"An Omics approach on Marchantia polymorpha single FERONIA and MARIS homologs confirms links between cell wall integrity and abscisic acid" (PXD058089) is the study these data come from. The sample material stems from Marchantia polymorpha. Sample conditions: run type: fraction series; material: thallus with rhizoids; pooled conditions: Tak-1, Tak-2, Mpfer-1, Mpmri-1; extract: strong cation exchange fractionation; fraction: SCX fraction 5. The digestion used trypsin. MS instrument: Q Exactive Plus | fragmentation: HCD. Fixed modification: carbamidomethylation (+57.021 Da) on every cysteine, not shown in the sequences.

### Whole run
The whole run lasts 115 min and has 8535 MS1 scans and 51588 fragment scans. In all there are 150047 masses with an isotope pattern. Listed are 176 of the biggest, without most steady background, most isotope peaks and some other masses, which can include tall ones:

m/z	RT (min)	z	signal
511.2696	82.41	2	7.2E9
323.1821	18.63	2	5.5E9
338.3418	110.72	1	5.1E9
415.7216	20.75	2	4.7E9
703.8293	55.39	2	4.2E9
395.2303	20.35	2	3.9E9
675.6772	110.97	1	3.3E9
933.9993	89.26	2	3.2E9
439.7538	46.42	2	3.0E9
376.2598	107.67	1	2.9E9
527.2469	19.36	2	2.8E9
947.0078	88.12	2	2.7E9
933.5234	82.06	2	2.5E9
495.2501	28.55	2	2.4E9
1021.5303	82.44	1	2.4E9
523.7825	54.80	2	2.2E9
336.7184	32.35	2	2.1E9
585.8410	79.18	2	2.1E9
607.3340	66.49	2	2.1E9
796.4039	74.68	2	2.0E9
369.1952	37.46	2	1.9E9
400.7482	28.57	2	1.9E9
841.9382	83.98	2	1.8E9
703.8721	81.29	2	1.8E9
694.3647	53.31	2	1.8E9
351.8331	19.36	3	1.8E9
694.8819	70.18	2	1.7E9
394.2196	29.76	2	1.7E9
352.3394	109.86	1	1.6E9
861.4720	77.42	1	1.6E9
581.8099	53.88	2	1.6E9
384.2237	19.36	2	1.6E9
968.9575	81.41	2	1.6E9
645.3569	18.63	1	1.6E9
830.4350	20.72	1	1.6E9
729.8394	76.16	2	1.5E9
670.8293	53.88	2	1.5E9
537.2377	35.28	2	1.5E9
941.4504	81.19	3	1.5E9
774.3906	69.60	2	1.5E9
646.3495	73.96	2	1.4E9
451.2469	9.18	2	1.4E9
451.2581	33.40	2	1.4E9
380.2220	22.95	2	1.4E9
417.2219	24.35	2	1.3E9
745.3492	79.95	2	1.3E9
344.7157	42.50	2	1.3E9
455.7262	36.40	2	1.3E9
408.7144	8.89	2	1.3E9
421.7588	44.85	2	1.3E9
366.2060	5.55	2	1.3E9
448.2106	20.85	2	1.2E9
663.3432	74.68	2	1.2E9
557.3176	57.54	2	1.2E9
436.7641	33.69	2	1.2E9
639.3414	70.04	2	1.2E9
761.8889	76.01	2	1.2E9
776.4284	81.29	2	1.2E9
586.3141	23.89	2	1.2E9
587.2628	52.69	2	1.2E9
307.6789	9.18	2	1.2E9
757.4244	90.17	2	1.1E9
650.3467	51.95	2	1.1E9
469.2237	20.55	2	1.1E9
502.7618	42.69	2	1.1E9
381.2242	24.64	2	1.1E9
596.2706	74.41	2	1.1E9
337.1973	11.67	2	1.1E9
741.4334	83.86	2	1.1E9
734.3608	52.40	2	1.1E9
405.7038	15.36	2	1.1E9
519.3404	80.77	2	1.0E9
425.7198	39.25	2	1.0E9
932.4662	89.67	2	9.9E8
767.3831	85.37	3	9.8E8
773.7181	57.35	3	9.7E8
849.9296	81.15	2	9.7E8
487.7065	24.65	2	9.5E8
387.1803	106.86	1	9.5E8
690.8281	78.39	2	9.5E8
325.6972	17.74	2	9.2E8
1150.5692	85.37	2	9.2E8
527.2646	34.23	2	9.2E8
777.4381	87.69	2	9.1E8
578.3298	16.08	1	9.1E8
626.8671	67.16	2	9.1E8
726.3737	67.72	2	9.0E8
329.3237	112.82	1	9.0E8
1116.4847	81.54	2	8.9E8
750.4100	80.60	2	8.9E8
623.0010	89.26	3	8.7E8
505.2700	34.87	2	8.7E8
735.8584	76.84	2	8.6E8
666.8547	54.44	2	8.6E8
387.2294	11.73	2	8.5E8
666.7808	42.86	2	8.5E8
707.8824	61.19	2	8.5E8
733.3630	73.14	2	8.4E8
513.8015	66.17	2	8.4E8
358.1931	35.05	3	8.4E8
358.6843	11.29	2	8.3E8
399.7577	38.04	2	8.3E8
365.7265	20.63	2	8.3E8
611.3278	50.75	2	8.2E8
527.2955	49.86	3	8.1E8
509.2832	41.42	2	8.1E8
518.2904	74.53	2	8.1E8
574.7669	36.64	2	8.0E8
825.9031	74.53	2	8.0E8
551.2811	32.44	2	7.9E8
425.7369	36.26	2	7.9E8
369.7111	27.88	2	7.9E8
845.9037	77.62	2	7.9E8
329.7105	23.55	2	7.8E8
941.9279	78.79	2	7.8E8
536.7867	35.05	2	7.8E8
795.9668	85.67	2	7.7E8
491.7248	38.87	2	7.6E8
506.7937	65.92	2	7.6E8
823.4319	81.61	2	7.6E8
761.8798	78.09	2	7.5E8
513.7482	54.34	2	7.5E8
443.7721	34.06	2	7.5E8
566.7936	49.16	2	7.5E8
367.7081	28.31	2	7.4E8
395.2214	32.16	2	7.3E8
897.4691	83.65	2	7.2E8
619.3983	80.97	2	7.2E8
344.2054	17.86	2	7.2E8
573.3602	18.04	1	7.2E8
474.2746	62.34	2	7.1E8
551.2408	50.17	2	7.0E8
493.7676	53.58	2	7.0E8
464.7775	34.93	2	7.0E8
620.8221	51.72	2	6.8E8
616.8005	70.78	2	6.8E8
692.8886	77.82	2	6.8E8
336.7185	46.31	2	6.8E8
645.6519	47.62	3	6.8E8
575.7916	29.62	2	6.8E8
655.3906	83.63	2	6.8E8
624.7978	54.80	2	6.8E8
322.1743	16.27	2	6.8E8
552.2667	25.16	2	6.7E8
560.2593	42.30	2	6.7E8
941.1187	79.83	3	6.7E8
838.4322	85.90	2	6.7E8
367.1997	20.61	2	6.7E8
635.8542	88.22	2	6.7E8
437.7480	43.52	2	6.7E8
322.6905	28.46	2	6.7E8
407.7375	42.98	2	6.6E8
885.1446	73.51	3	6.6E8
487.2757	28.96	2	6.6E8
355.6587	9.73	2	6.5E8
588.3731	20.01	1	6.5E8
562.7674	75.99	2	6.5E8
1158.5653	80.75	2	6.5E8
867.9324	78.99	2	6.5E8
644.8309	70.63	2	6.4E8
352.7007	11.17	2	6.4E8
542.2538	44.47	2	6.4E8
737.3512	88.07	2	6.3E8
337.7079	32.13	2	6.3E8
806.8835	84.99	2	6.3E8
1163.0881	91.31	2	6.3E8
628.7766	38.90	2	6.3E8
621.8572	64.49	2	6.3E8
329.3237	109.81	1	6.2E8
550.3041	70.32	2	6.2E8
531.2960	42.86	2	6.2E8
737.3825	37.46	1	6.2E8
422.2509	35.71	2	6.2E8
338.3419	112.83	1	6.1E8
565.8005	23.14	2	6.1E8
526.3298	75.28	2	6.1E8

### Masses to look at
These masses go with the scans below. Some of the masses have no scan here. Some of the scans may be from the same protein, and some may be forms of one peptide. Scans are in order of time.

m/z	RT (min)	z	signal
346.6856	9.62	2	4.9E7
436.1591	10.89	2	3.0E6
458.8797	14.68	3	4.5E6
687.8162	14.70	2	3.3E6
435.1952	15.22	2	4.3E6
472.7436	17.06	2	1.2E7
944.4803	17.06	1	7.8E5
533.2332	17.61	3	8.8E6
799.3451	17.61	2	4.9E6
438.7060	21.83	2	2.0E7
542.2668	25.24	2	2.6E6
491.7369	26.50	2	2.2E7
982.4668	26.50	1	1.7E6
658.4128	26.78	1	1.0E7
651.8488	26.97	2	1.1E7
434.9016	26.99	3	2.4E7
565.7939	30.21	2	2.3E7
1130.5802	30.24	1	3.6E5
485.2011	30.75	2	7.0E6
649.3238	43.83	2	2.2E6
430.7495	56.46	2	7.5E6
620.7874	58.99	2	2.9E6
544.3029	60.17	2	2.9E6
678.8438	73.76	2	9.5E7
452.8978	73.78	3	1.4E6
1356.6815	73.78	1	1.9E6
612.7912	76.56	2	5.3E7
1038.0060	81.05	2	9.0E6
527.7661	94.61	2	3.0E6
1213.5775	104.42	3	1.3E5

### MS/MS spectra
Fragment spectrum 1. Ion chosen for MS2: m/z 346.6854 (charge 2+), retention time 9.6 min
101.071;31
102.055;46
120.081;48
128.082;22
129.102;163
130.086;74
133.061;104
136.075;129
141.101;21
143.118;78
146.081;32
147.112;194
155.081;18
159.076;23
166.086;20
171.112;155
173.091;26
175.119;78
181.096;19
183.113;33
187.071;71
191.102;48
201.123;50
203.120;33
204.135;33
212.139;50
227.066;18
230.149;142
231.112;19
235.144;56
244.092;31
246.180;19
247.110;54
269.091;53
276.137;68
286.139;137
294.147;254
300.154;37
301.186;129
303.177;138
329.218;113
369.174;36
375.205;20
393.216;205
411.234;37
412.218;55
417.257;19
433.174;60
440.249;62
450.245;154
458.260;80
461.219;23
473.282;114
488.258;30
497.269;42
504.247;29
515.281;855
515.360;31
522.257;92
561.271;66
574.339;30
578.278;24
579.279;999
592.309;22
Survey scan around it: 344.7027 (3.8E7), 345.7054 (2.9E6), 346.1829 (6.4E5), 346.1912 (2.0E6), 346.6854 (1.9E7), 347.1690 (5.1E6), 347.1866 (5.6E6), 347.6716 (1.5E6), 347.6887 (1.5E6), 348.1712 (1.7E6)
Peptide call: no reliable match

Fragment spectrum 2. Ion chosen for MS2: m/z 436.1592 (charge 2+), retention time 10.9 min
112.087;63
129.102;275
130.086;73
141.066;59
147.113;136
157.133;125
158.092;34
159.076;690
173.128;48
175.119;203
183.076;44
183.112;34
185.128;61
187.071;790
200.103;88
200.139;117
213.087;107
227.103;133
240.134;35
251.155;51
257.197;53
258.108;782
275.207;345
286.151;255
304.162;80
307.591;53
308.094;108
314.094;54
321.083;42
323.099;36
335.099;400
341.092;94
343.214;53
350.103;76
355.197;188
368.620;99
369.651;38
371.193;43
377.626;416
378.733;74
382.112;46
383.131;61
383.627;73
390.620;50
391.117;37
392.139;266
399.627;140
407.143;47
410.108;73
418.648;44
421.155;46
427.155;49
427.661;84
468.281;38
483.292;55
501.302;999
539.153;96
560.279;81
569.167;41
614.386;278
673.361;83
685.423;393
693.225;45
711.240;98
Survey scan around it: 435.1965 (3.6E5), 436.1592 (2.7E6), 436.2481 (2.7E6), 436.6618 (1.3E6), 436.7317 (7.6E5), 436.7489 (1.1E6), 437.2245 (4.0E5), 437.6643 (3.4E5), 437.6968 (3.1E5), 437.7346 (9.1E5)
Peptide call: unknown

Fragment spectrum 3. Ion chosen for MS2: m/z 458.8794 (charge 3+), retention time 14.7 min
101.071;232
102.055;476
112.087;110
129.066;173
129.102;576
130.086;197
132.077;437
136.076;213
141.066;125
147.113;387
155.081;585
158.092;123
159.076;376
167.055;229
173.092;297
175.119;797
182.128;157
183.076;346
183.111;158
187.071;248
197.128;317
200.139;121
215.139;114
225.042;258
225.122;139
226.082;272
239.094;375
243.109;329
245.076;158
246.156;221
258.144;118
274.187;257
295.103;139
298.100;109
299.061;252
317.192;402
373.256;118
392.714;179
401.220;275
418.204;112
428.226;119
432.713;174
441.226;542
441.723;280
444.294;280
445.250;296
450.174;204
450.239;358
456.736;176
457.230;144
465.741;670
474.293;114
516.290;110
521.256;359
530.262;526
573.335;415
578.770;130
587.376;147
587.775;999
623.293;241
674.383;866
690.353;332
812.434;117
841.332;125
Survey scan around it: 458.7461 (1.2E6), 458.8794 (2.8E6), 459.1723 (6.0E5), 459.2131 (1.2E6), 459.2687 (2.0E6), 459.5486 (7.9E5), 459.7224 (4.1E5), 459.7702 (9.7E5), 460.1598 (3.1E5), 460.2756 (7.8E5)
Peptide call: EADEEREAQAAR
Confidence: 99%
Protein: Calreticulin (AXG93_2024s1070, A0A176VM46)
Labelled peaks: 587.775 [y10^2]; 175.119 [y1]; 465.741 [y8^2]; 530.262 [y9^2]; 102.055 [a1]; 317.192 [y3]; 521.256 [y9-18^2]; 183.076 [b2-18]; 173.092 [a2]; 445.250 [y4]; 401.220 [y7^2]; 623.293 [y11^2]; 101.071 [imm(Q)]; 246.156 [y2]; 456.736 [y8-18^2]; 457.230 [y8-17^2]; 578.770 [y10-18^2]; 841.332 [b7-18]; 158.092 [y1-17]; 428.226 [y4-17]; 112.087 [imm(R-17)]; 516.290 [y5]; 298.100 [b3-18]

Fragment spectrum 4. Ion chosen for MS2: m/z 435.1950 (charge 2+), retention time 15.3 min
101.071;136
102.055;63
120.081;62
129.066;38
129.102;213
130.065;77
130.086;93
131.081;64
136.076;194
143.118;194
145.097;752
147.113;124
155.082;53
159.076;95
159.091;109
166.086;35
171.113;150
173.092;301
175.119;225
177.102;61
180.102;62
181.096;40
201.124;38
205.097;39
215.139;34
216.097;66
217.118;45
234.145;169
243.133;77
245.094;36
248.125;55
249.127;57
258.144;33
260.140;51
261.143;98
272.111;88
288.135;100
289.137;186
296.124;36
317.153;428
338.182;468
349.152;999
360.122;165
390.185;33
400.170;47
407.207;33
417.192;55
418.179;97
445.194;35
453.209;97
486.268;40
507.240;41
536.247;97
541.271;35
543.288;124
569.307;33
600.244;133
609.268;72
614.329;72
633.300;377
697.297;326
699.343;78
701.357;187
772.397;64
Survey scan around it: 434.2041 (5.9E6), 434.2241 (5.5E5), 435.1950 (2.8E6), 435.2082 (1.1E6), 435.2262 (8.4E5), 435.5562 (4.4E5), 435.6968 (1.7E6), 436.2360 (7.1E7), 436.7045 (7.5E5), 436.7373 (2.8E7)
Peptide call: TAPM[+15.9949]DYR
Confidence: 99%
Protein: Uncharacterized protein (AXG93_4316s1260, A0A176VRU7)
Labelled peaks: 349.152 [y5^2]; 145.097 [a2]; 338.182 [y2]; 317.153 [y5-64^2]; 633.300 [y5-64]; 697.297 [y5]; 173.092 [b2]; 175.119 [y1]; 136.076 [imm(Y)]; 360.122 [internal PM[+15.9949]D]; 600.244 [y4]; 536.247 [y4-64]; 453.209 [y3]; 155.082 [b2-18]; 245.094 [internal PM[+15.9949]]

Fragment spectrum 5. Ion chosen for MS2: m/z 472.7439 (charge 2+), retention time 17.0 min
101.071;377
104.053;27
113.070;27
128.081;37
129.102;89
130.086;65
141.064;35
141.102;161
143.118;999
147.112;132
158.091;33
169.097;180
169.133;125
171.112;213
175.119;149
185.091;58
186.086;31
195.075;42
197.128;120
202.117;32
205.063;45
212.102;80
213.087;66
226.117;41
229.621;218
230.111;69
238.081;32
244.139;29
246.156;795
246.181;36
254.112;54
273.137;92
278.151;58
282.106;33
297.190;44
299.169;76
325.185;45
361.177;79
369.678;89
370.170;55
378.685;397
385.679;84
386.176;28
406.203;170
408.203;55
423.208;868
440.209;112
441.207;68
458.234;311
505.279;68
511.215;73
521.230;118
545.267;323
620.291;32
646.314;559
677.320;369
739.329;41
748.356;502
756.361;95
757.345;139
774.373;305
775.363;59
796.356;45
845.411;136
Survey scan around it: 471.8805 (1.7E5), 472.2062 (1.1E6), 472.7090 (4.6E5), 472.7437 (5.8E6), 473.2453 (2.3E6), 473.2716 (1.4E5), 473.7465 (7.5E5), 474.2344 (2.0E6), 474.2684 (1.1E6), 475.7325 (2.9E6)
Peptide call: GIQTSPDAR
Confidence: 95%
Protein: Calreticulin (AXG93_2024s1070, A0A176VM46)
Labelled peaks: 143.118 [a2]; 246.156 [y2]; 646.314 [y6]; 378.685 [y7-18^2]; 101.071 [imm(Q)]; 545.267 [y5]; 458.234 [y4]; 774.373 [y7]; 229.621 [y4^2]; 171.112 [b2]; 175.119 [y1]; 757.345 [y7-17]; 756.361 [y7-18]; 273.137 [y5^2]; 212.102 [internal QT-18]; 299.169 [b3]; 230.111 [internal QT]; 441.207 [y4-17]; 213.087 [internal PD]; 185.091 [internal SP]; 158.091 [y1-17]; 202.117 [internal QT-28]
Probably mixed in: VPAGVDSGSR (2+, m/z 472.74): 197.128 [b2]; 325.185 [b4]; 406.203 [y4]; 521.230 [y5]; 677.320 [y7]; 748.356 [y8]; 845.411 [y9]

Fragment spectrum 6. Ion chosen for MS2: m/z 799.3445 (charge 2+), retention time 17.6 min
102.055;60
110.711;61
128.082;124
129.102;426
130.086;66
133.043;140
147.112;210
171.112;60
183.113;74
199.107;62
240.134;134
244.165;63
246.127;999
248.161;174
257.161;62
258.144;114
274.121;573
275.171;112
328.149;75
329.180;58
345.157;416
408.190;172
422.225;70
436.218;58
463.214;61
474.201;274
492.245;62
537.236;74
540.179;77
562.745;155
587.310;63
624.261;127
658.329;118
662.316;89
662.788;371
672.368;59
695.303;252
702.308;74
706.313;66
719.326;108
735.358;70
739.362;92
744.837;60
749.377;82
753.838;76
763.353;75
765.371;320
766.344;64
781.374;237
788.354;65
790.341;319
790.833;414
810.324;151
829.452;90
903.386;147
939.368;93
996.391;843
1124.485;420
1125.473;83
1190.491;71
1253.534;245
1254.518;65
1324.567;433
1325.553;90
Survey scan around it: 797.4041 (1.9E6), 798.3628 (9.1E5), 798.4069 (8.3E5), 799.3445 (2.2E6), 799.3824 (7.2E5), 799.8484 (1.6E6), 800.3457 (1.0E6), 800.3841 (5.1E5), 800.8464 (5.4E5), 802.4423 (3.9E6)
Peptide call: CIAEKGEDASECTK
Confidence: 99%
Protein: Uncharacterized protein (AXG93_4316s1260, A0A176VRU7)
Labelled peaks: 246.127 [a2]; 996.391 [y9]; 274.121 [b2]; 1324.567 [y12]; 129.102 [y1-18]; 1124.485 [y10]; 345.157 [b3]; 790.833 [precursor-17^2]; 662.788 [y12^2]; 790.341 [precursor-18^2]; 474.201 [b4]; 695.303 [y6]; 1253.534 [y11]; 147.112 [y1]; 248.161 [y2]; 408.190 [y3]; 562.745 [y10^2]; 810.324 [y7]; 903.386 [b8]; 133.043 [a1]; 240.134 [internal EK-18]; 624.261 [y5]; 258.144 [internal EK]; 719.326 [y13^2]; 939.368 [y8]; 537.236 [y4]; 1190.491 [b11]; 130.086 [y1-17]; 788.354 [b7]; 102.055 [imm(E)]; 329.180 [internal AEK]

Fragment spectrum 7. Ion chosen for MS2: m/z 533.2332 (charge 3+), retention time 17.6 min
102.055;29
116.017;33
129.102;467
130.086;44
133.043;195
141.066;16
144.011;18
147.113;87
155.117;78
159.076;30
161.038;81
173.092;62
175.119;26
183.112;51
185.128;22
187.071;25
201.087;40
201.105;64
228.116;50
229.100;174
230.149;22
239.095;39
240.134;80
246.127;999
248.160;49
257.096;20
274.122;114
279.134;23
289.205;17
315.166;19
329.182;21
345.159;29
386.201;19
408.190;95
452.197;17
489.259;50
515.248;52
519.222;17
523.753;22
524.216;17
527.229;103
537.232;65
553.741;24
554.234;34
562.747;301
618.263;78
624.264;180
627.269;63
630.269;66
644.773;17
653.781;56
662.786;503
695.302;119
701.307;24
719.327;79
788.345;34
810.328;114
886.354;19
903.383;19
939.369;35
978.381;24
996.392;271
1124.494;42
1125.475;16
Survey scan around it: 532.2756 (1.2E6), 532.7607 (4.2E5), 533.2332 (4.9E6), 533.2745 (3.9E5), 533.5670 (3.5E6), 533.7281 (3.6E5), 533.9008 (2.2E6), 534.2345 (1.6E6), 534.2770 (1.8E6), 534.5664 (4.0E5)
The same neutral mass as scan 6, at another charge and at about the same time. Shared peaks include that scan's y6, y7, y8, y9, y10, y10^2, y12^2 and y13^2.
Peptide call: CIAEKGEDASECTK
Confidence: 99%
Protein: Uncharacterized protein (AXG93_4316s1260, A0A176VRU7)
Labelled peaks: 246.127 [a2]; 662.786 [y12^2]; 129.102 [y1-18]; 562.747 [y10^2]; 996.392 [y9]; 133.043 [a1]; 624.264 [y5]; 695.302 [y6]; 810.328 [y7]; 274.122 [b2]; 527.229 [precursor-18^3]; 408.190 [y3]; 147.113 [y1]; 719.327 [y13^2]; 618.263 [y11-18^2]; 537.232 [y4]; 627.269 [y11^2]; 173.092 [internal AE-28]; 653.781 [y12-18^2]; 248.160 [y2]; 130.086 [y1-17]; 1124.494 [y10]; 201.087 [internal AE]; 939.369 [y8]; 554.234 [y10-17^2]; 159.076 [internal AS]; 345.159 [b3]; 102.055 [imm(E)]; 187.071 [internal GE]; 553.741 [y10-18^2]; 978.381 [y9-18]; 185.128 [internal IA]; 230.149 [y2-18]; 329.182 [internal AEK]; 386.201 [internal AEKG]; 315.166 [internal EKG]; 903.383 [b8]; 886.354 [b8-17]; 452.197 [b8^2]; 519.222 [y4-18]; 141.066 [internal AS-18]

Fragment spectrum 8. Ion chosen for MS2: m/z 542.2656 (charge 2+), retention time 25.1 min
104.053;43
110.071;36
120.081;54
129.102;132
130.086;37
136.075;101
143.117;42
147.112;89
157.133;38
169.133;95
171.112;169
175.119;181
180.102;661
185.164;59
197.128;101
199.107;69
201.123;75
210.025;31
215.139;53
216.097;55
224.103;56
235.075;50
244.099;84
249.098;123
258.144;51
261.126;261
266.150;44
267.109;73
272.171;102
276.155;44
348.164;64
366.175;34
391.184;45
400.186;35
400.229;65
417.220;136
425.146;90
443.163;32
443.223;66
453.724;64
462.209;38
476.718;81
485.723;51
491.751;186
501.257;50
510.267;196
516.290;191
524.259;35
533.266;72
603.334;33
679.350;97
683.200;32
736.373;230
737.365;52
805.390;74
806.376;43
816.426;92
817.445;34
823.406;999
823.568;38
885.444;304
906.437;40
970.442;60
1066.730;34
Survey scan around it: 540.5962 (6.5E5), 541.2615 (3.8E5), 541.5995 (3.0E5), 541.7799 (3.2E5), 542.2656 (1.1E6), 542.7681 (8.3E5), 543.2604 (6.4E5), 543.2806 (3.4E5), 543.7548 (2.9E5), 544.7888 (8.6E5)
Peptide call: LM[+15.9949]SGYVNQR
Confidence: 99%
Protein: Calreticulin (AXG93_2024s1070, A0A176VM46)
Labelled peaks: 823.406 [y7]; 261.126 [b2]; 736.373 [y6]; 510.267 [precursor-64^2]; 516.290 [y4]; 175.119 [y1]; 417.220 [y3]; 197.128 [b2-64]; 136.075 [imm(Y)]; 679.350 [y5]; 476.718 [y8-18^2]; 805.390 [y7-18]; 533.266 [precursor-18^2]; 453.724 [y8-64^2]; 348.164 [b3]; 970.442 [y8]; 485.723 [y8^2]; 235.075 [internal M[+15.9949]S]; 104.053 [imm(M)]; 806.376 [y7-17]; 906.437 [y8-64]

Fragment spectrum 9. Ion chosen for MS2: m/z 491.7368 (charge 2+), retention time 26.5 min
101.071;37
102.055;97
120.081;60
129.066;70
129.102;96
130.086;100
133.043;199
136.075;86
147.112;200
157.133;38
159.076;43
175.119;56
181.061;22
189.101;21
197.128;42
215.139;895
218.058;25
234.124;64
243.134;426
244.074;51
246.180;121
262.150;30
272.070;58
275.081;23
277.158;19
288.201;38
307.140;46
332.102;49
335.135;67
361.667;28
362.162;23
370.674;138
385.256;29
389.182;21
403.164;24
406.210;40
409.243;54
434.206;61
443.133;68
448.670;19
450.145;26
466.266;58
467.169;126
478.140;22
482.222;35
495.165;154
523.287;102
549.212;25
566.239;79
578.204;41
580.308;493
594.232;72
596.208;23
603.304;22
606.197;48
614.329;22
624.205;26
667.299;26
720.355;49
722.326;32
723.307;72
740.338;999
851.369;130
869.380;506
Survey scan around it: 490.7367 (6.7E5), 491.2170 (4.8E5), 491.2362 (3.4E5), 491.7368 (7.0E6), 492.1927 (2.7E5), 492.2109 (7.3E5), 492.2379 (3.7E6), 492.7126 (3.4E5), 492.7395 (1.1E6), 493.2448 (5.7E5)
Peptide call: IECGGGYVK
Confidence: 99%
Protein: Calreticulin (AXG93_2024s1070, A0A176VM46)
Labelled peaks: 740.338 [y7]; 215.139 [a2]; 869.380 [y8]; 580.308 [y6]; 243.134 [b2]; 147.112 [y1]; 133.043 [imm(C(cam))]; 370.674 [y7^2]; 851.369 [y8-18]; 246.180 [y2]; 523.287 [y5]; 130.086 [y1-17]; 102.055 [imm(E)]; 129.102 [y1-18]; 136.075 [imm(Y)]; 723.307 [y7-17]; 335.135 [internal GGGY]; 466.266 [y4]; 409.243 [y3]; 332.102 [internal CGGG]; 262.150 [y5^2]; 218.058 [internal CG]; 403.164 [b3]; 275.081 [internal CGG]; 362.162 [y7-17^2]

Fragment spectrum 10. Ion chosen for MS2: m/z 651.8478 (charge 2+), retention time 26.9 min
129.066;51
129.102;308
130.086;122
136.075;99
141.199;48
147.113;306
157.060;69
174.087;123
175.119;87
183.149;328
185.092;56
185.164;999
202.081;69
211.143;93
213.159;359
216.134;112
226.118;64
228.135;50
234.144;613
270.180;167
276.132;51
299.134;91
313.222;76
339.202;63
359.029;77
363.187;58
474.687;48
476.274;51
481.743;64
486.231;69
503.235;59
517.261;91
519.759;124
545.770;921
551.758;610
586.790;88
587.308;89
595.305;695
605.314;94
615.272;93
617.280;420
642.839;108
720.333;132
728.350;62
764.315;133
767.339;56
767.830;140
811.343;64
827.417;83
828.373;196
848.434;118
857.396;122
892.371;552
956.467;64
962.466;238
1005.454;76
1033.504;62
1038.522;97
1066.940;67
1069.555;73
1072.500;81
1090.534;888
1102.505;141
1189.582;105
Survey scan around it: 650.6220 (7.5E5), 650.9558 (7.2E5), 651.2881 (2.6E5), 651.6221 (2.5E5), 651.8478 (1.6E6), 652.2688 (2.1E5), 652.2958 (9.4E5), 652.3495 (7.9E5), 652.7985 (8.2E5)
Peptide call: IVGANKDELESK
Confidence: 99%
Protein: Thioredoxin domain-containing protein (AXG93_4905s1230, A0A176VJ31)
Labelled peaks: 185.164 [a2]; 545.770 [y10^2]; 1090.534 [y10]; 595.305 [y11^2]; 234.144 [y2]; 213.159 [b2]; 129.102 [y1-18]; 147.113 [y1]; 962.466 [y8]; 270.180 [b3]; 720.333 [y6]; 130.086 [y1-17]; 848.434 [y7]; 216.134 [y2-18]; 642.839 [precursor-18^2]; 605.314 [y5]; 517.261 [y9^2]; 587.308 [y5-18]; 586.790 [y11-17^2]; 827.417 [b8]; 1069.555 [b10]; 481.743 [y8^2]; 1033.504 [y9]; 363.187 [y3]; 476.274 [y4]; 129.066 [internal GA]; 228.135 [internal VGA]
Probably mixed in: NSPIGAM[+15.9949]PGCQR (2+, m/z 652.30): 175.119 [y1]; 202.081 [b2]; 299.134 [b3]; 617.280 [y5]; 764.315 [y6]; 892.371 [y8]; 1005.454 [y9]; 1102.505 [y10]

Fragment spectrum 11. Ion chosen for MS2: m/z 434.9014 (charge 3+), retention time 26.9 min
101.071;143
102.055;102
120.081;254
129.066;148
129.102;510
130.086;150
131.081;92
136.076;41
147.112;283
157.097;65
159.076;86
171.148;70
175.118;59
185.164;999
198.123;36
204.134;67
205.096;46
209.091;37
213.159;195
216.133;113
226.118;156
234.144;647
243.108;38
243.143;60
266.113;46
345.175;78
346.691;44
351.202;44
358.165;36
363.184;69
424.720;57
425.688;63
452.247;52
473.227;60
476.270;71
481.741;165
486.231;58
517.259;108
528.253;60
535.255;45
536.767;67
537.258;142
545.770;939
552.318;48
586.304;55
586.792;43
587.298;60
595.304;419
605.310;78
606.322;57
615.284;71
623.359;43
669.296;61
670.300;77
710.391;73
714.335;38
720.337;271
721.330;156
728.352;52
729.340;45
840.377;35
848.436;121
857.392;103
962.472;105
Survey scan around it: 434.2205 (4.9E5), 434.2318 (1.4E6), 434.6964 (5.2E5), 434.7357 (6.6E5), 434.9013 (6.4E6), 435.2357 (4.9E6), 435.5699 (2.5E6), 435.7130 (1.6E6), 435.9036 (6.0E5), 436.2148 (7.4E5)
Same neutral mass as scan 10, at another charge and at about the same time. Shared peaks include scan 10's y5, y6, y7, y8, y8^2, y9^2, y10^2 and y11^2.
Peptide call: IVGANKDELESK
Confidence: 99%
Protein: Thioredoxin domain-containing protein (AXG93_4905s1230, A0A176VJ31)
Labelled peaks: 185.164 [a2]; 545.770 [y10^2]; 234.144 [y2]; 129.102 [y1-18]; 595.304 [y11^2]; 147.112 [y1]; 720.337 [y6]; 213.159 [b2]; 481.741 [y8^2]; 130.086 [y1-17]; 129.066 [internal GA]; 101.071 [internal GA-28]; 537.258 [y10-17^2]; 848.436 [y7]; 216.133 [y2-18]; 517.259 [y9^2]; 962.472 [y8]; 102.055 [imm(E)]; 605.310 [y5]; 345.175 [y3-18]; 476.270 [y4]; 363.184 [y3]; 536.767 [y10-18^2]; 157.097 [internal VG]; 587.298 [y5-18]; 473.227 [y8-17^2]; 243.143 [internal NK]; 424.720 [y7^2]; 586.304 [y11-18^2]; 586.792 [y11-17^2]; 243.108 [internal GAN]

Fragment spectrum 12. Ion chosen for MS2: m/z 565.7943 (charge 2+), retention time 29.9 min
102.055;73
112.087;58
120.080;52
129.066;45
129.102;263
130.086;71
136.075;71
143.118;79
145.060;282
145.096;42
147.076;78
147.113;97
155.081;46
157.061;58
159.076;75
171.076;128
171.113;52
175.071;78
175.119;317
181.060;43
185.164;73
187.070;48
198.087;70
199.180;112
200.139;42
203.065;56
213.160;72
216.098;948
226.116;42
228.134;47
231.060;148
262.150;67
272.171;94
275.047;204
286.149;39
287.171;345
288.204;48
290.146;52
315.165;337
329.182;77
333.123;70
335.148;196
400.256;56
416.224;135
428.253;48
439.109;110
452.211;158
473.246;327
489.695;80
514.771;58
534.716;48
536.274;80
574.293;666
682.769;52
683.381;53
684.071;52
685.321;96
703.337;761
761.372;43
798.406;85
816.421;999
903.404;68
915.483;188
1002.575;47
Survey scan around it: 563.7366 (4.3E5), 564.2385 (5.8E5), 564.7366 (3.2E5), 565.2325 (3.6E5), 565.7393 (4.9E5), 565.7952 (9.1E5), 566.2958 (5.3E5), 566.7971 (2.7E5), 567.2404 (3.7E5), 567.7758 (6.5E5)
Peptide call: SGAVLETGPGSR
Confidence: 99%
Protein: MOSC domain-containing protein (AXG93_4666s1320, A0A176W3I8)
Labelled peaks: 816.421 [y8]; 216.098 [b3]; 703.337 [y7]; 574.293 [y6]; 287.171 [a4]; 315.165 [b4]; 473.246 [y5]; 175.119 [y1]; 145.060 [b2]; 915.483 [y9]; 416.224 [y4]; 685.321 [y7-18]; 798.406 [y8-18]; 143.118 [internal AV-28]; 159.076 [internal TG]; 185.164 [internal VL-28]; 102.055 [imm(E)]; 213.160 [internal VL]; 198.087 [b3-18]; 262.150 [y2]; 112.087 [imm(R-17)]; 400.256 [a5]; 171.113 [internal AV]; 428.253 [b5]; 228.134 [internal GAV]; 155.081 [internal GP]; 129.066 [internal GA]

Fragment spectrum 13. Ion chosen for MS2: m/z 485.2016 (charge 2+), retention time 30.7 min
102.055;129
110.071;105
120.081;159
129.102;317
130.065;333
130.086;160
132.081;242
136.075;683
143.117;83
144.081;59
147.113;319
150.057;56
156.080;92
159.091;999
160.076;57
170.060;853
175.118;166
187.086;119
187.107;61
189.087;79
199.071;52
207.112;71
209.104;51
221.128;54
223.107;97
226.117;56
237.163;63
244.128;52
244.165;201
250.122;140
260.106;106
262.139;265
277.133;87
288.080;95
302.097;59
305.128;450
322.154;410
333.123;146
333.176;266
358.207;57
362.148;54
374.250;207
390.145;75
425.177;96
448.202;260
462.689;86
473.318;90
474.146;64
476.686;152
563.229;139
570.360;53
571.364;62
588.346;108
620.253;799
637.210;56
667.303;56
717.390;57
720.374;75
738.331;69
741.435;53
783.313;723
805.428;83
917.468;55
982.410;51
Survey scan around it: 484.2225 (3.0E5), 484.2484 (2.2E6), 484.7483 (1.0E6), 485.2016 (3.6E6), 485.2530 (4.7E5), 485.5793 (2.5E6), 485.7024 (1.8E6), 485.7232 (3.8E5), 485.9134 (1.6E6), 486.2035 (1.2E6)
Peptide call: WYGDDADK
Confidence: 99%
Protein: Calreticulin (AXG93_2024s1070, A0A176VM46)
Labelled peaks: 159.091 [imm(W)]; 620.253 [y6]; 783.313 [y7]; 136.075 [imm(Y)]; 322.154 [a2]; 147.113 [y1]; 129.102 [y1-18]; 333.176 [y3]; 262.139 [y2]; 448.202 [y4]; 130.086 [y1-17]; 476.686 [precursor-17^2]; 563.229 [y5]; 288.080 [internal GDD]; 302.097 [internal DDA]; 244.128 [y2-18]
Probably mixed in: DTAHIEAEDVAKR (3+, m/z 485.58): 175.118 [y1]; 374.250 [y3]; 425.177 [b4]; 473.318 [y4]; 588.346 [y5]; 667.303 [b6]; 717.390 [y6]; 917.468 [y8]; 982.410 [b9]

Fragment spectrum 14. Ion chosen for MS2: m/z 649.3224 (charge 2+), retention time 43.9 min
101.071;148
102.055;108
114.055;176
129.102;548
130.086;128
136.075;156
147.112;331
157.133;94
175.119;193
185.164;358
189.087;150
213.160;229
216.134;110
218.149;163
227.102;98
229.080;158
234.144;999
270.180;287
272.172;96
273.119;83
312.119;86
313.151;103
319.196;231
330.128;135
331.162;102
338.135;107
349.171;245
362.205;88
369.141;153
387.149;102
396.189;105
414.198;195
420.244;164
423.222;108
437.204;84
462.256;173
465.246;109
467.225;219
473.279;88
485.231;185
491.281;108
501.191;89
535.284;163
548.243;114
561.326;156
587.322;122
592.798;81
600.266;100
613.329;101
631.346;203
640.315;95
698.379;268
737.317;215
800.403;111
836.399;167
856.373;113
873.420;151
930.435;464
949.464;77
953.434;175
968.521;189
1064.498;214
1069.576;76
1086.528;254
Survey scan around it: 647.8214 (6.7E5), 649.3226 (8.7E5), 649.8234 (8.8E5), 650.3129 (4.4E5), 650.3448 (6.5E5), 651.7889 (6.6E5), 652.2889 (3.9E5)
Peptide call: [+42.0106]-ADTGNVHVIDSK
Confidence: 99%
Protein: Thioredoxin domain-containing protein (AXG93_4905s1230, A0A176VJ31)
Labelled peaks: 234.144 [y2]; 129.102 [y1-18]; 185.164 [internal VI-28]; 147.112 [y1]; 698.379 [y6]; 349.171 [y3]; 213.160 [internal VI]; 737.317 [b7]; 1064.498 [b10]; 968.521 [y9]; 114.055 [b1]; 462.256 [y4]; 836.399 [b8]; 535.284 [y10^2]; 229.080 [b2]; 561.326 [y5]; 369.141 [b4-18]; 330.128 [b3]; 130.086 [y1-17]; 216.134 [y2-18]; 465.246 [internal HVID]; 331.162 [y3-18]; 387.149 [b4]; 600.266 [b6]; 640.315 [precursor-18^2]; 501.191 [b5]; 312.119 [b3-18]; 273.119 [internal TGN]; 592.798 [y11^2]; 949.464 [b9]; 1069.576 [y10]

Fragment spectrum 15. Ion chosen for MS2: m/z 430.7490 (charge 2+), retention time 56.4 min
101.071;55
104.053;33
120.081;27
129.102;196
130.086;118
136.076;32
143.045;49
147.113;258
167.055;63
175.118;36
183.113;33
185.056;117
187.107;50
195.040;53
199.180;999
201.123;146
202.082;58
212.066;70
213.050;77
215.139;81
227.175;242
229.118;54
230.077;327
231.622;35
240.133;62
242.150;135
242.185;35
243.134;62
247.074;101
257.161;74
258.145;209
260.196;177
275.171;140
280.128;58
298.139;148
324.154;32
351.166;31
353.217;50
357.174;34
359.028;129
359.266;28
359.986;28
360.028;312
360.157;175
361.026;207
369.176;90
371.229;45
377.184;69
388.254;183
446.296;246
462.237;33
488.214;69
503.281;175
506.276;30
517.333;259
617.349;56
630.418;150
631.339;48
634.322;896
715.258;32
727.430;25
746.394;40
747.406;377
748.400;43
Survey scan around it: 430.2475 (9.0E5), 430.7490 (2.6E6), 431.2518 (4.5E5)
Peptide call: LLMDLQK
Confidence: 99%
Protein: adenylate kinase (Mp_1g29550, A0AAF6AVL1)
Labelled peaks: 199.180 [a2]; 634.322 [y5]; 747.406 [y6]; 147.113 [y1]; 227.175 [b2]; 258.145 [y2-17]; 129.102 [y1-18]; 388.254 [y3]; 360.157 [internal LMD]; 503.281 [y4]; 201.123 [internal DL-28]; 275.171 [y2]; 242.150 [internal LQ]; 130.086 [y1-17]; 247.074 [internal MD]; 257.161 [y2-18]; 488.214 [internal MDLQ]; 101.071 [imm(Q)]; 229.118 [internal DL]; 371.229 [y3-17]; 357.174 [internal DLQ]; 104.053 [imm(M)]

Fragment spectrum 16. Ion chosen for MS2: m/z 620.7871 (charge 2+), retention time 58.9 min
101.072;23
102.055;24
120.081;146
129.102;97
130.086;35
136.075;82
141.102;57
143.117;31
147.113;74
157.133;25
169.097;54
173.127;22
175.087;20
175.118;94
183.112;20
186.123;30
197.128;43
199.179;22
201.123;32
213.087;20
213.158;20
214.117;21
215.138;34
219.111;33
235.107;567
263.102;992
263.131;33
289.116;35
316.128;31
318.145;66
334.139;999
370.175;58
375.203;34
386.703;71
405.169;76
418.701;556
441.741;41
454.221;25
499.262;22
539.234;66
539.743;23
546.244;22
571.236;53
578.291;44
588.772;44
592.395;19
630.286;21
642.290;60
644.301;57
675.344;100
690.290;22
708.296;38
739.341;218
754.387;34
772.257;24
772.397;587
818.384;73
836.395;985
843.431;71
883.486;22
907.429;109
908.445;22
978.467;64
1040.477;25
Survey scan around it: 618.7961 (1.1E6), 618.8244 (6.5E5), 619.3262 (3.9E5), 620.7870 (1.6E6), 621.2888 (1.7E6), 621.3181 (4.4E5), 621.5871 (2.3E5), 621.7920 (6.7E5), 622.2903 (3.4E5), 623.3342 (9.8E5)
Peptide call: DFAAPPGM[+15.9949]FGSK
Confidence: 99%
Protein: Germin-like protein (AXG93_2884s1120, A0A176WL26)
Labelled peaks: 334.139 [b3]; 263.102 [b2]; 836.395 [y8]; 772.397 [y8-64]; 235.107 [a2]; 418.701 [y8^2]; 739.341 [y7]; 120.081 [imm(F)]; 907.429 [y9]; 675.344 [y7-64]; 129.102 [y1-18]; 147.113 [y1]; 818.384 [y8-18]; 386.703 [y8-64^2]; 843.431 [y9-64]; 978.467 [y10]; 642.290 [y6]; 370.175 [y7^2]; 141.102 [internal AP-28]; 169.097 [internal AP]; 578.291 [y6-64]; 130.086 [y1-17]; 219.111 [internal FA]; 316.128 [b3-18]; 454.221 [y9^2]

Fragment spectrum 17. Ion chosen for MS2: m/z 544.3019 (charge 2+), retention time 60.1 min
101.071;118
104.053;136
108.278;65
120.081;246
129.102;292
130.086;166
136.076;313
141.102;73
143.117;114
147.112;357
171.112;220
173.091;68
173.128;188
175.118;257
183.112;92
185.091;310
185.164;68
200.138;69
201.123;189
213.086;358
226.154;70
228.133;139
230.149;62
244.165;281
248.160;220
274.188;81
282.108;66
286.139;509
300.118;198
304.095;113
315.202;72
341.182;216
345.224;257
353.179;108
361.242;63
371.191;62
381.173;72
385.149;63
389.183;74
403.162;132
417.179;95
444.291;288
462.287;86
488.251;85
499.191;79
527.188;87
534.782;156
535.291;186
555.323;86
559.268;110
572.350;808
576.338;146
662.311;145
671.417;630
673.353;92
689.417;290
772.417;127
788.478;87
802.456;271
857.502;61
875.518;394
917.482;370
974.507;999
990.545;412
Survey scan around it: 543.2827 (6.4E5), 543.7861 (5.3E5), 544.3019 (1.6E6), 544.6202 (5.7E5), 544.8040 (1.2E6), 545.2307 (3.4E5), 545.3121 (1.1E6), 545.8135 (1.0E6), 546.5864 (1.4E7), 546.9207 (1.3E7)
Peptide call: IGDMVQVAVR
Confidence: 99%
Protein: MOSC domain-containing protein (AXG93_4666s1320, A0A176W3I8)
Labelled peaks: 974.507 [y9]; 572.350 [y5]; 671.417 [y6]; 286.139 [b3]; 917.482 [y8]; 444.291 [y4]; 802.456 [y7]; 345.224 [y3]; 175.118 [y1]; 171.112 [b2]; 535.291 [precursor-18^2]; 228.133 [internal VQ]; 104.053 [imm(M)]; 403.162 [internal GDMV]; 101.071 [imm(Q)]; 143.117 [a2]; 304.095 [internal GDM]; 417.179 [b4]; 555.323 [y5-17]; 274.188 [y2]; 389.183 [a4]; 200.138 [internal VQ-28]

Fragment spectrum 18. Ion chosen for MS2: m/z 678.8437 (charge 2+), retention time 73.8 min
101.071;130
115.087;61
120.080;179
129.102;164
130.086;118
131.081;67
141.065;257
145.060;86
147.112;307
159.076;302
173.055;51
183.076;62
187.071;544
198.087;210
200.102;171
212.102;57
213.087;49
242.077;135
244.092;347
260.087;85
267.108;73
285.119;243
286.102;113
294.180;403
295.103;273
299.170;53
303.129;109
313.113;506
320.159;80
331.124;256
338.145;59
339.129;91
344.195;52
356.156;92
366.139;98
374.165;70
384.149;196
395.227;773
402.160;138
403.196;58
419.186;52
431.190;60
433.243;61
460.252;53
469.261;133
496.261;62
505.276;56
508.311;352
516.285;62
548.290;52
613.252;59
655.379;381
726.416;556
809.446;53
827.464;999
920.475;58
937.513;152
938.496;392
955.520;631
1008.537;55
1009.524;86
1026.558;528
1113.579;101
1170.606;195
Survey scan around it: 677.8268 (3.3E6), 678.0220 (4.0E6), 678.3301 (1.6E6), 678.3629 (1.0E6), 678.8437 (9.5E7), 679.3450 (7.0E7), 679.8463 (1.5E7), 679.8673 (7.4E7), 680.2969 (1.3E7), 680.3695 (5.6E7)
Peptide call: ADGSAQTAFITFK
Confidence: 99%
Protein: Dirigent protein (AXG93_406s1150, A0A176VC58)
Labelled peaks: 827.464 [y7]; 395.227 [y3]; 955.520 [y8]; 726.416 [y6]; 187.071 [b2]; 1026.558 [y9]; 313.113 [b4-18]; 294.180 [y2]; 938.496 [y8-17]; 655.379 [y5]; 508.311 [y4]; 244.092 [b3]; 147.112 [y1]; 159.076 [a2]; 331.124 [b4]; 384.149 [b5-18]; 1170.606 [y11]; 120.080 [imm(F)]; 200.102 [internal AQ]; 129.102 [y1-18]; 937.513 [y8-18]; 402.160 [b5]; 242.077 [internal DGS-18]; 469.261 [y8-18^2]; 101.071 [imm(Q)]; 130.086 [y1-17]; 303.129 [a4]; 1113.579 [y10]; 1009.524 [y9-17]; 145.060 [internal GS]; 260.087 [internal DGS]; 320.159 [internal TAF]; 374.165 [a5]; 433.243 [internal TAFI]; 613.252 [b7-18]; 809.446 [y7-18]; 548.290 [y10-18^2]; 173.055 [internal DG]

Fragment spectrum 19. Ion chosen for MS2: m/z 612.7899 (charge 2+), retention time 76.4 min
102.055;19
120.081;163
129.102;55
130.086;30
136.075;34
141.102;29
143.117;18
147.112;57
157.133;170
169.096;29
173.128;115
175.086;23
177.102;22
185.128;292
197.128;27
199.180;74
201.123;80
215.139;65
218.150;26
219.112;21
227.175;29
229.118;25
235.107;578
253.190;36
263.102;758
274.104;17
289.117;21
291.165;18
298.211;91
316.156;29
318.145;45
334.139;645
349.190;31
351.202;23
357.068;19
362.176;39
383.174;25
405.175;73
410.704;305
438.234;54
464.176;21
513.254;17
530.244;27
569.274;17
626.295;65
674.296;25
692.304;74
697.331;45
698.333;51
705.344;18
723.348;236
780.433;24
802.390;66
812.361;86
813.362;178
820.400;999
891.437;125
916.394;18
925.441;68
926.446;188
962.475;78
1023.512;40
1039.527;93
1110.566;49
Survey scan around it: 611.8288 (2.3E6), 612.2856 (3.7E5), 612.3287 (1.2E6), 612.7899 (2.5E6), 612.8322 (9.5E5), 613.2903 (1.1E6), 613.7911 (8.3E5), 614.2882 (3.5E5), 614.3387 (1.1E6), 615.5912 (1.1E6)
Compared with scan 16, this peptide measures about 15.99 Da lighter. Shared peaks include scan 16's b2, b3 and y1. Shifted by that mass, divided by the ion's charge: that scan's y6 to 626.295, y7 to 723.348, y7^2 to 362.176, y8 to 820.400, y8^2 to 410.704.
Peptide call: DFAAPPGMFGSK
Confidence: 99%
Protein: Germin-like protein (AXG93_2884s1120, A0A176WL26)
Labelled peaks: 820.400 [y8]; 263.102 [b2]; 334.139 [b3]; 235.107 [a2]; 410.704 [y8^2]; 723.348 [y7]; 120.081 [imm(F)]; 891.437 [y9]; 962.475 [y10]; 405.175 [b4]; 802.390 [y8-18]; 626.295 [y6]; 147.112 [y1]; 129.102 [y1-18]; 438.234 [y4]; 362.176 [y7^2]; 130.086 [y1-17]; 169.096 [internal AP]; 141.102 [internal AP-28]; 530.244 [internal PPGMF]; 383.174 [internal PPGM]; 219.112 [internal FA]; 916.394 [b9-18]; 705.344 [y7-18]; 291.165 [y3]; 569.274 [y5]

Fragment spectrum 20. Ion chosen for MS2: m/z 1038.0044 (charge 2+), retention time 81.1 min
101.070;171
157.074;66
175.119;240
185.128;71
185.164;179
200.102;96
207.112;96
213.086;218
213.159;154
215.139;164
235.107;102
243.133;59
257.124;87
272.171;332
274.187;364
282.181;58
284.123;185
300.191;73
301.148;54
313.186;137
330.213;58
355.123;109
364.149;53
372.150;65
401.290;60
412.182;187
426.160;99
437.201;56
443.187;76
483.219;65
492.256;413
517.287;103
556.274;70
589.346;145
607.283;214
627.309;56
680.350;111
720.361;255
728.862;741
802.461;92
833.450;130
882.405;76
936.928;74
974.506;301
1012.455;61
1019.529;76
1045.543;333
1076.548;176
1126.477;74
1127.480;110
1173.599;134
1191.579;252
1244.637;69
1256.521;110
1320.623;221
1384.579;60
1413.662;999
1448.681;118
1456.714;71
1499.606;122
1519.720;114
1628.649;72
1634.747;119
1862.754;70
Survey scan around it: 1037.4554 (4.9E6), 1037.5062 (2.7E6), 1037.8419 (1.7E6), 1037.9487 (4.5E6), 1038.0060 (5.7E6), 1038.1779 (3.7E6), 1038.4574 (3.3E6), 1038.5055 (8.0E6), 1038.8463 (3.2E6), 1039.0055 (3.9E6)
Peptide call: LAQQDAQEN[+0.9840]GWLLDGYPR
Confidence: 90%
Protein: adenylate kinase (Mp_1g29550, A0AAF6AVL1)
Labelled peaks: 492.256 [y4]; 272.171 [y2]; 720.361 [y6]; 1191.579 [y10]; 175.119 [y1]; 1320.623 [y11]; 607.283 [y5]; 1076.548 [y9]; 101.070 [imm(Q)]; 313.186 [b3]; 833.450 [y7]; 1634.747 [y14]; 1448.681 [y12]; 1519.720 [y13]; 1019.529 [y8]; 443.187 [internal AQQD]; 936.928 [y16-18^2]; 185.128 [b2]; 556.274 [b5]; 372.150 [internal QQD]; 627.309 [b6]

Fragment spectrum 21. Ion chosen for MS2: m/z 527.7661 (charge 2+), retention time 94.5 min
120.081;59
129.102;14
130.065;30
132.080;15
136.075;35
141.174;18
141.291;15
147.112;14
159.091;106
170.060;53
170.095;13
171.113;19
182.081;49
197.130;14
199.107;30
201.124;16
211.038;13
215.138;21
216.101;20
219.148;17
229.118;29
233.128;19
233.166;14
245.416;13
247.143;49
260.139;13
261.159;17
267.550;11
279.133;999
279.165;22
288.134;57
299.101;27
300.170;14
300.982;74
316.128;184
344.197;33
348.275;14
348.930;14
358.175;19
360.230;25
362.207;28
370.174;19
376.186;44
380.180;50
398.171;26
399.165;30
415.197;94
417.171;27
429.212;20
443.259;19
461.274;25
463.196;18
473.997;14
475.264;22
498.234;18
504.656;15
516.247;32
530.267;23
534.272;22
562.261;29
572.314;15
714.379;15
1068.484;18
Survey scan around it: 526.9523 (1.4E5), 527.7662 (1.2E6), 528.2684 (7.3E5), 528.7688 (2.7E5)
Peptide call: WEVFLTPY
Confidence: 99%
Protein: Dirigent protein (AXG93_406s1150, A0A176VC58)
Labelled peaks: 279.133 [y2]; 316.128 [b2]; 159.091 [imm(W)]; 415.197 [b3]; 120.081 [imm(F)]; 288.134 [a2]; 380.180 [y3]; 182.081 [y1]; 247.143 [internal VF]; 376.186 [internal EVF]; 136.075 [imm(Y)]; 344.197 [internal FLT-18]; 199.107 [internal TP]; 562.261 [b4]; 229.118 [internal EV]; 362.207 [internal FLT]; 360.230 [internal VFL]; 461.274 [internal VFLT]; 534.272 [a4]; 215.138 [internal LT]; 171.113 [internal TP-28]; 358.175 [internal EVF-18]; 219.148 [internal VF-28]; 261.159 [internal FL]; 201.124 [internal EV-28]; 233.166 [internal FL-28]; 197.130 [internal LT-18]

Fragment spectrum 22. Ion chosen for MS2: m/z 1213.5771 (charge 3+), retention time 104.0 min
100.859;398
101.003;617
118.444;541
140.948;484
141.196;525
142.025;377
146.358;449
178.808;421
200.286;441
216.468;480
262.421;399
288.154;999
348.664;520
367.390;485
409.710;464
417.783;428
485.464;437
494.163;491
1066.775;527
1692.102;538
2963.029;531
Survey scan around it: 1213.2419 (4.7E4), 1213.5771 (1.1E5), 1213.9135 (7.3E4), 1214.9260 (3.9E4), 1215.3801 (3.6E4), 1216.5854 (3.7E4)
Peptide call: unknown

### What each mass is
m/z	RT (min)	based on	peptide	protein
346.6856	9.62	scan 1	unknown	-
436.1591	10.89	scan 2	unknown	-
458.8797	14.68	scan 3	EADEEREAQAAR	Calreticulin (A0A176VM46)
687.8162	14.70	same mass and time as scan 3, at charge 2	EADEEREAQAAR	Calreticulin (A0A176VM46)
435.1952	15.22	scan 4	TAPM[+15.9949]DYR	Uncharacterized protein (A0A176VRU7)
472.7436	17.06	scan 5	GIQTSPDAR	Calreticulin (A0A176VM46)
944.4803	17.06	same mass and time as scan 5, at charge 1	GIQTSPDAR	Calreticulin (A0A176VM46)
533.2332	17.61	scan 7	CIAEKGEDASECTK	Uncharacterized protein (A0A176VRU7)
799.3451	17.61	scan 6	CIAEKGEDASECTK	Uncharacterized protein (A0A176VRU7)
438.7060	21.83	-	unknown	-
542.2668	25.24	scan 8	LM[+15.9949]SGYVNQR	Calreticulin (A0A176VM46)
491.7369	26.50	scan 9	IECGGGYVK	Calreticulin (A0A176VM46)
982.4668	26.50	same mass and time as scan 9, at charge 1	IECGGGYVK	Calreticulin (A0A176VM46)
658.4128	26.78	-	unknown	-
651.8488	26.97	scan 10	IVGANKDELESK	Thioredoxin domain-containing protein (A0A176VJ31)
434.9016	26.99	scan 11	IVGANKDELESK	Thioredoxin domain-containing protein (A0A176VJ31)
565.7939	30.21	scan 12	SGAVLETGPGSR	MOSC domain-containing protein (A0A176W3I8)
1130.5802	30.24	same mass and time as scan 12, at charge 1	SGAVLETGPGSR	MOSC domain-containing protein (A0A176W3I8)
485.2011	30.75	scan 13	WYGDDADK	Calreticulin (A0A176VM46)
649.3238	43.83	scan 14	[+42.0106]-ADTGNVHVIDSK	Thioredoxin domain-containing protein (A0A176VJ31)
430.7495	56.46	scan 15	LLMDLQK	adenylate kinase (A0AAF6AVL1)
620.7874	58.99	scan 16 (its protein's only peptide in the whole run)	DFAAPPGM[+15.9949]FGSK	Germin-like protein (A0A176WL26) (rests on one peptide)
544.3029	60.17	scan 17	IGDMVQVAVR	MOSC domain-containing protein (A0A176W3I8)
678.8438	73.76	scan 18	ADGSAQTAFITFK	Dirigent protein (A0A176VC58)
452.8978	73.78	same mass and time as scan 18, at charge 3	ADGSAQTAFITFK	Dirigent protein (A0A176VC58)
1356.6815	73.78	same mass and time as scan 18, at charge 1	ADGSAQTAFITFK	Dirigent protein (A0A176VC58)
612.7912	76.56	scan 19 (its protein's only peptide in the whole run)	DFAAPPGMFGSK	Germin-like protein (A0A176WL26) (rests on one peptide)
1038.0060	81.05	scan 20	LAQQDAQEN[+0.9840]GWLLDGYPR	adenylate kinase (A0AAF6AVL1)
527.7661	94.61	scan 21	WEVFLTPY	Dirigent protein (A0A176VC58)
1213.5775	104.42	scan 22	unknown	-

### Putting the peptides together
- Scans 3, 5, 8, 9 and 13: 5 peptides of Calreticulin (AXG93_2024s1070, A0A176VM46). These scans cover residues 117-133, 164-181 and 428-439 of its 513 residues.
- Scans 4, 6 and 7: 2 peptides of Uncharacterized protein (AXG93_4316s1260, A0A176VRU7). These scans cover residues 136-142 and 162-175 of its 205 residues.
- Scans 10, 11 and 14: 2 peptides of Thioredoxin domain-containing protein (AXG93_4905s1230, A0A176VJ31). These scans cover residues 2-13 and 96-107 of its 140 residues.
- Scans 12 and 17: 2 peptides of MOSC domain-containing protein (AXG93_4666s1320, A0A176W3I8). These scans cover residues 250-261 and 284-293 of its 305 residues.
- Scans 15 and 20: 2 peptides of adenylate kinase (Mp_1g29550, A0AAF6AVL1). These scans cover residues 170-187 and 300-306 of its 615 residues.
- Scans 18 and 21: 2 peptides of Dirigent protein (AXG93_406s1150, A0A176VC58). These scans cover residues 203-223 of its 223 residues.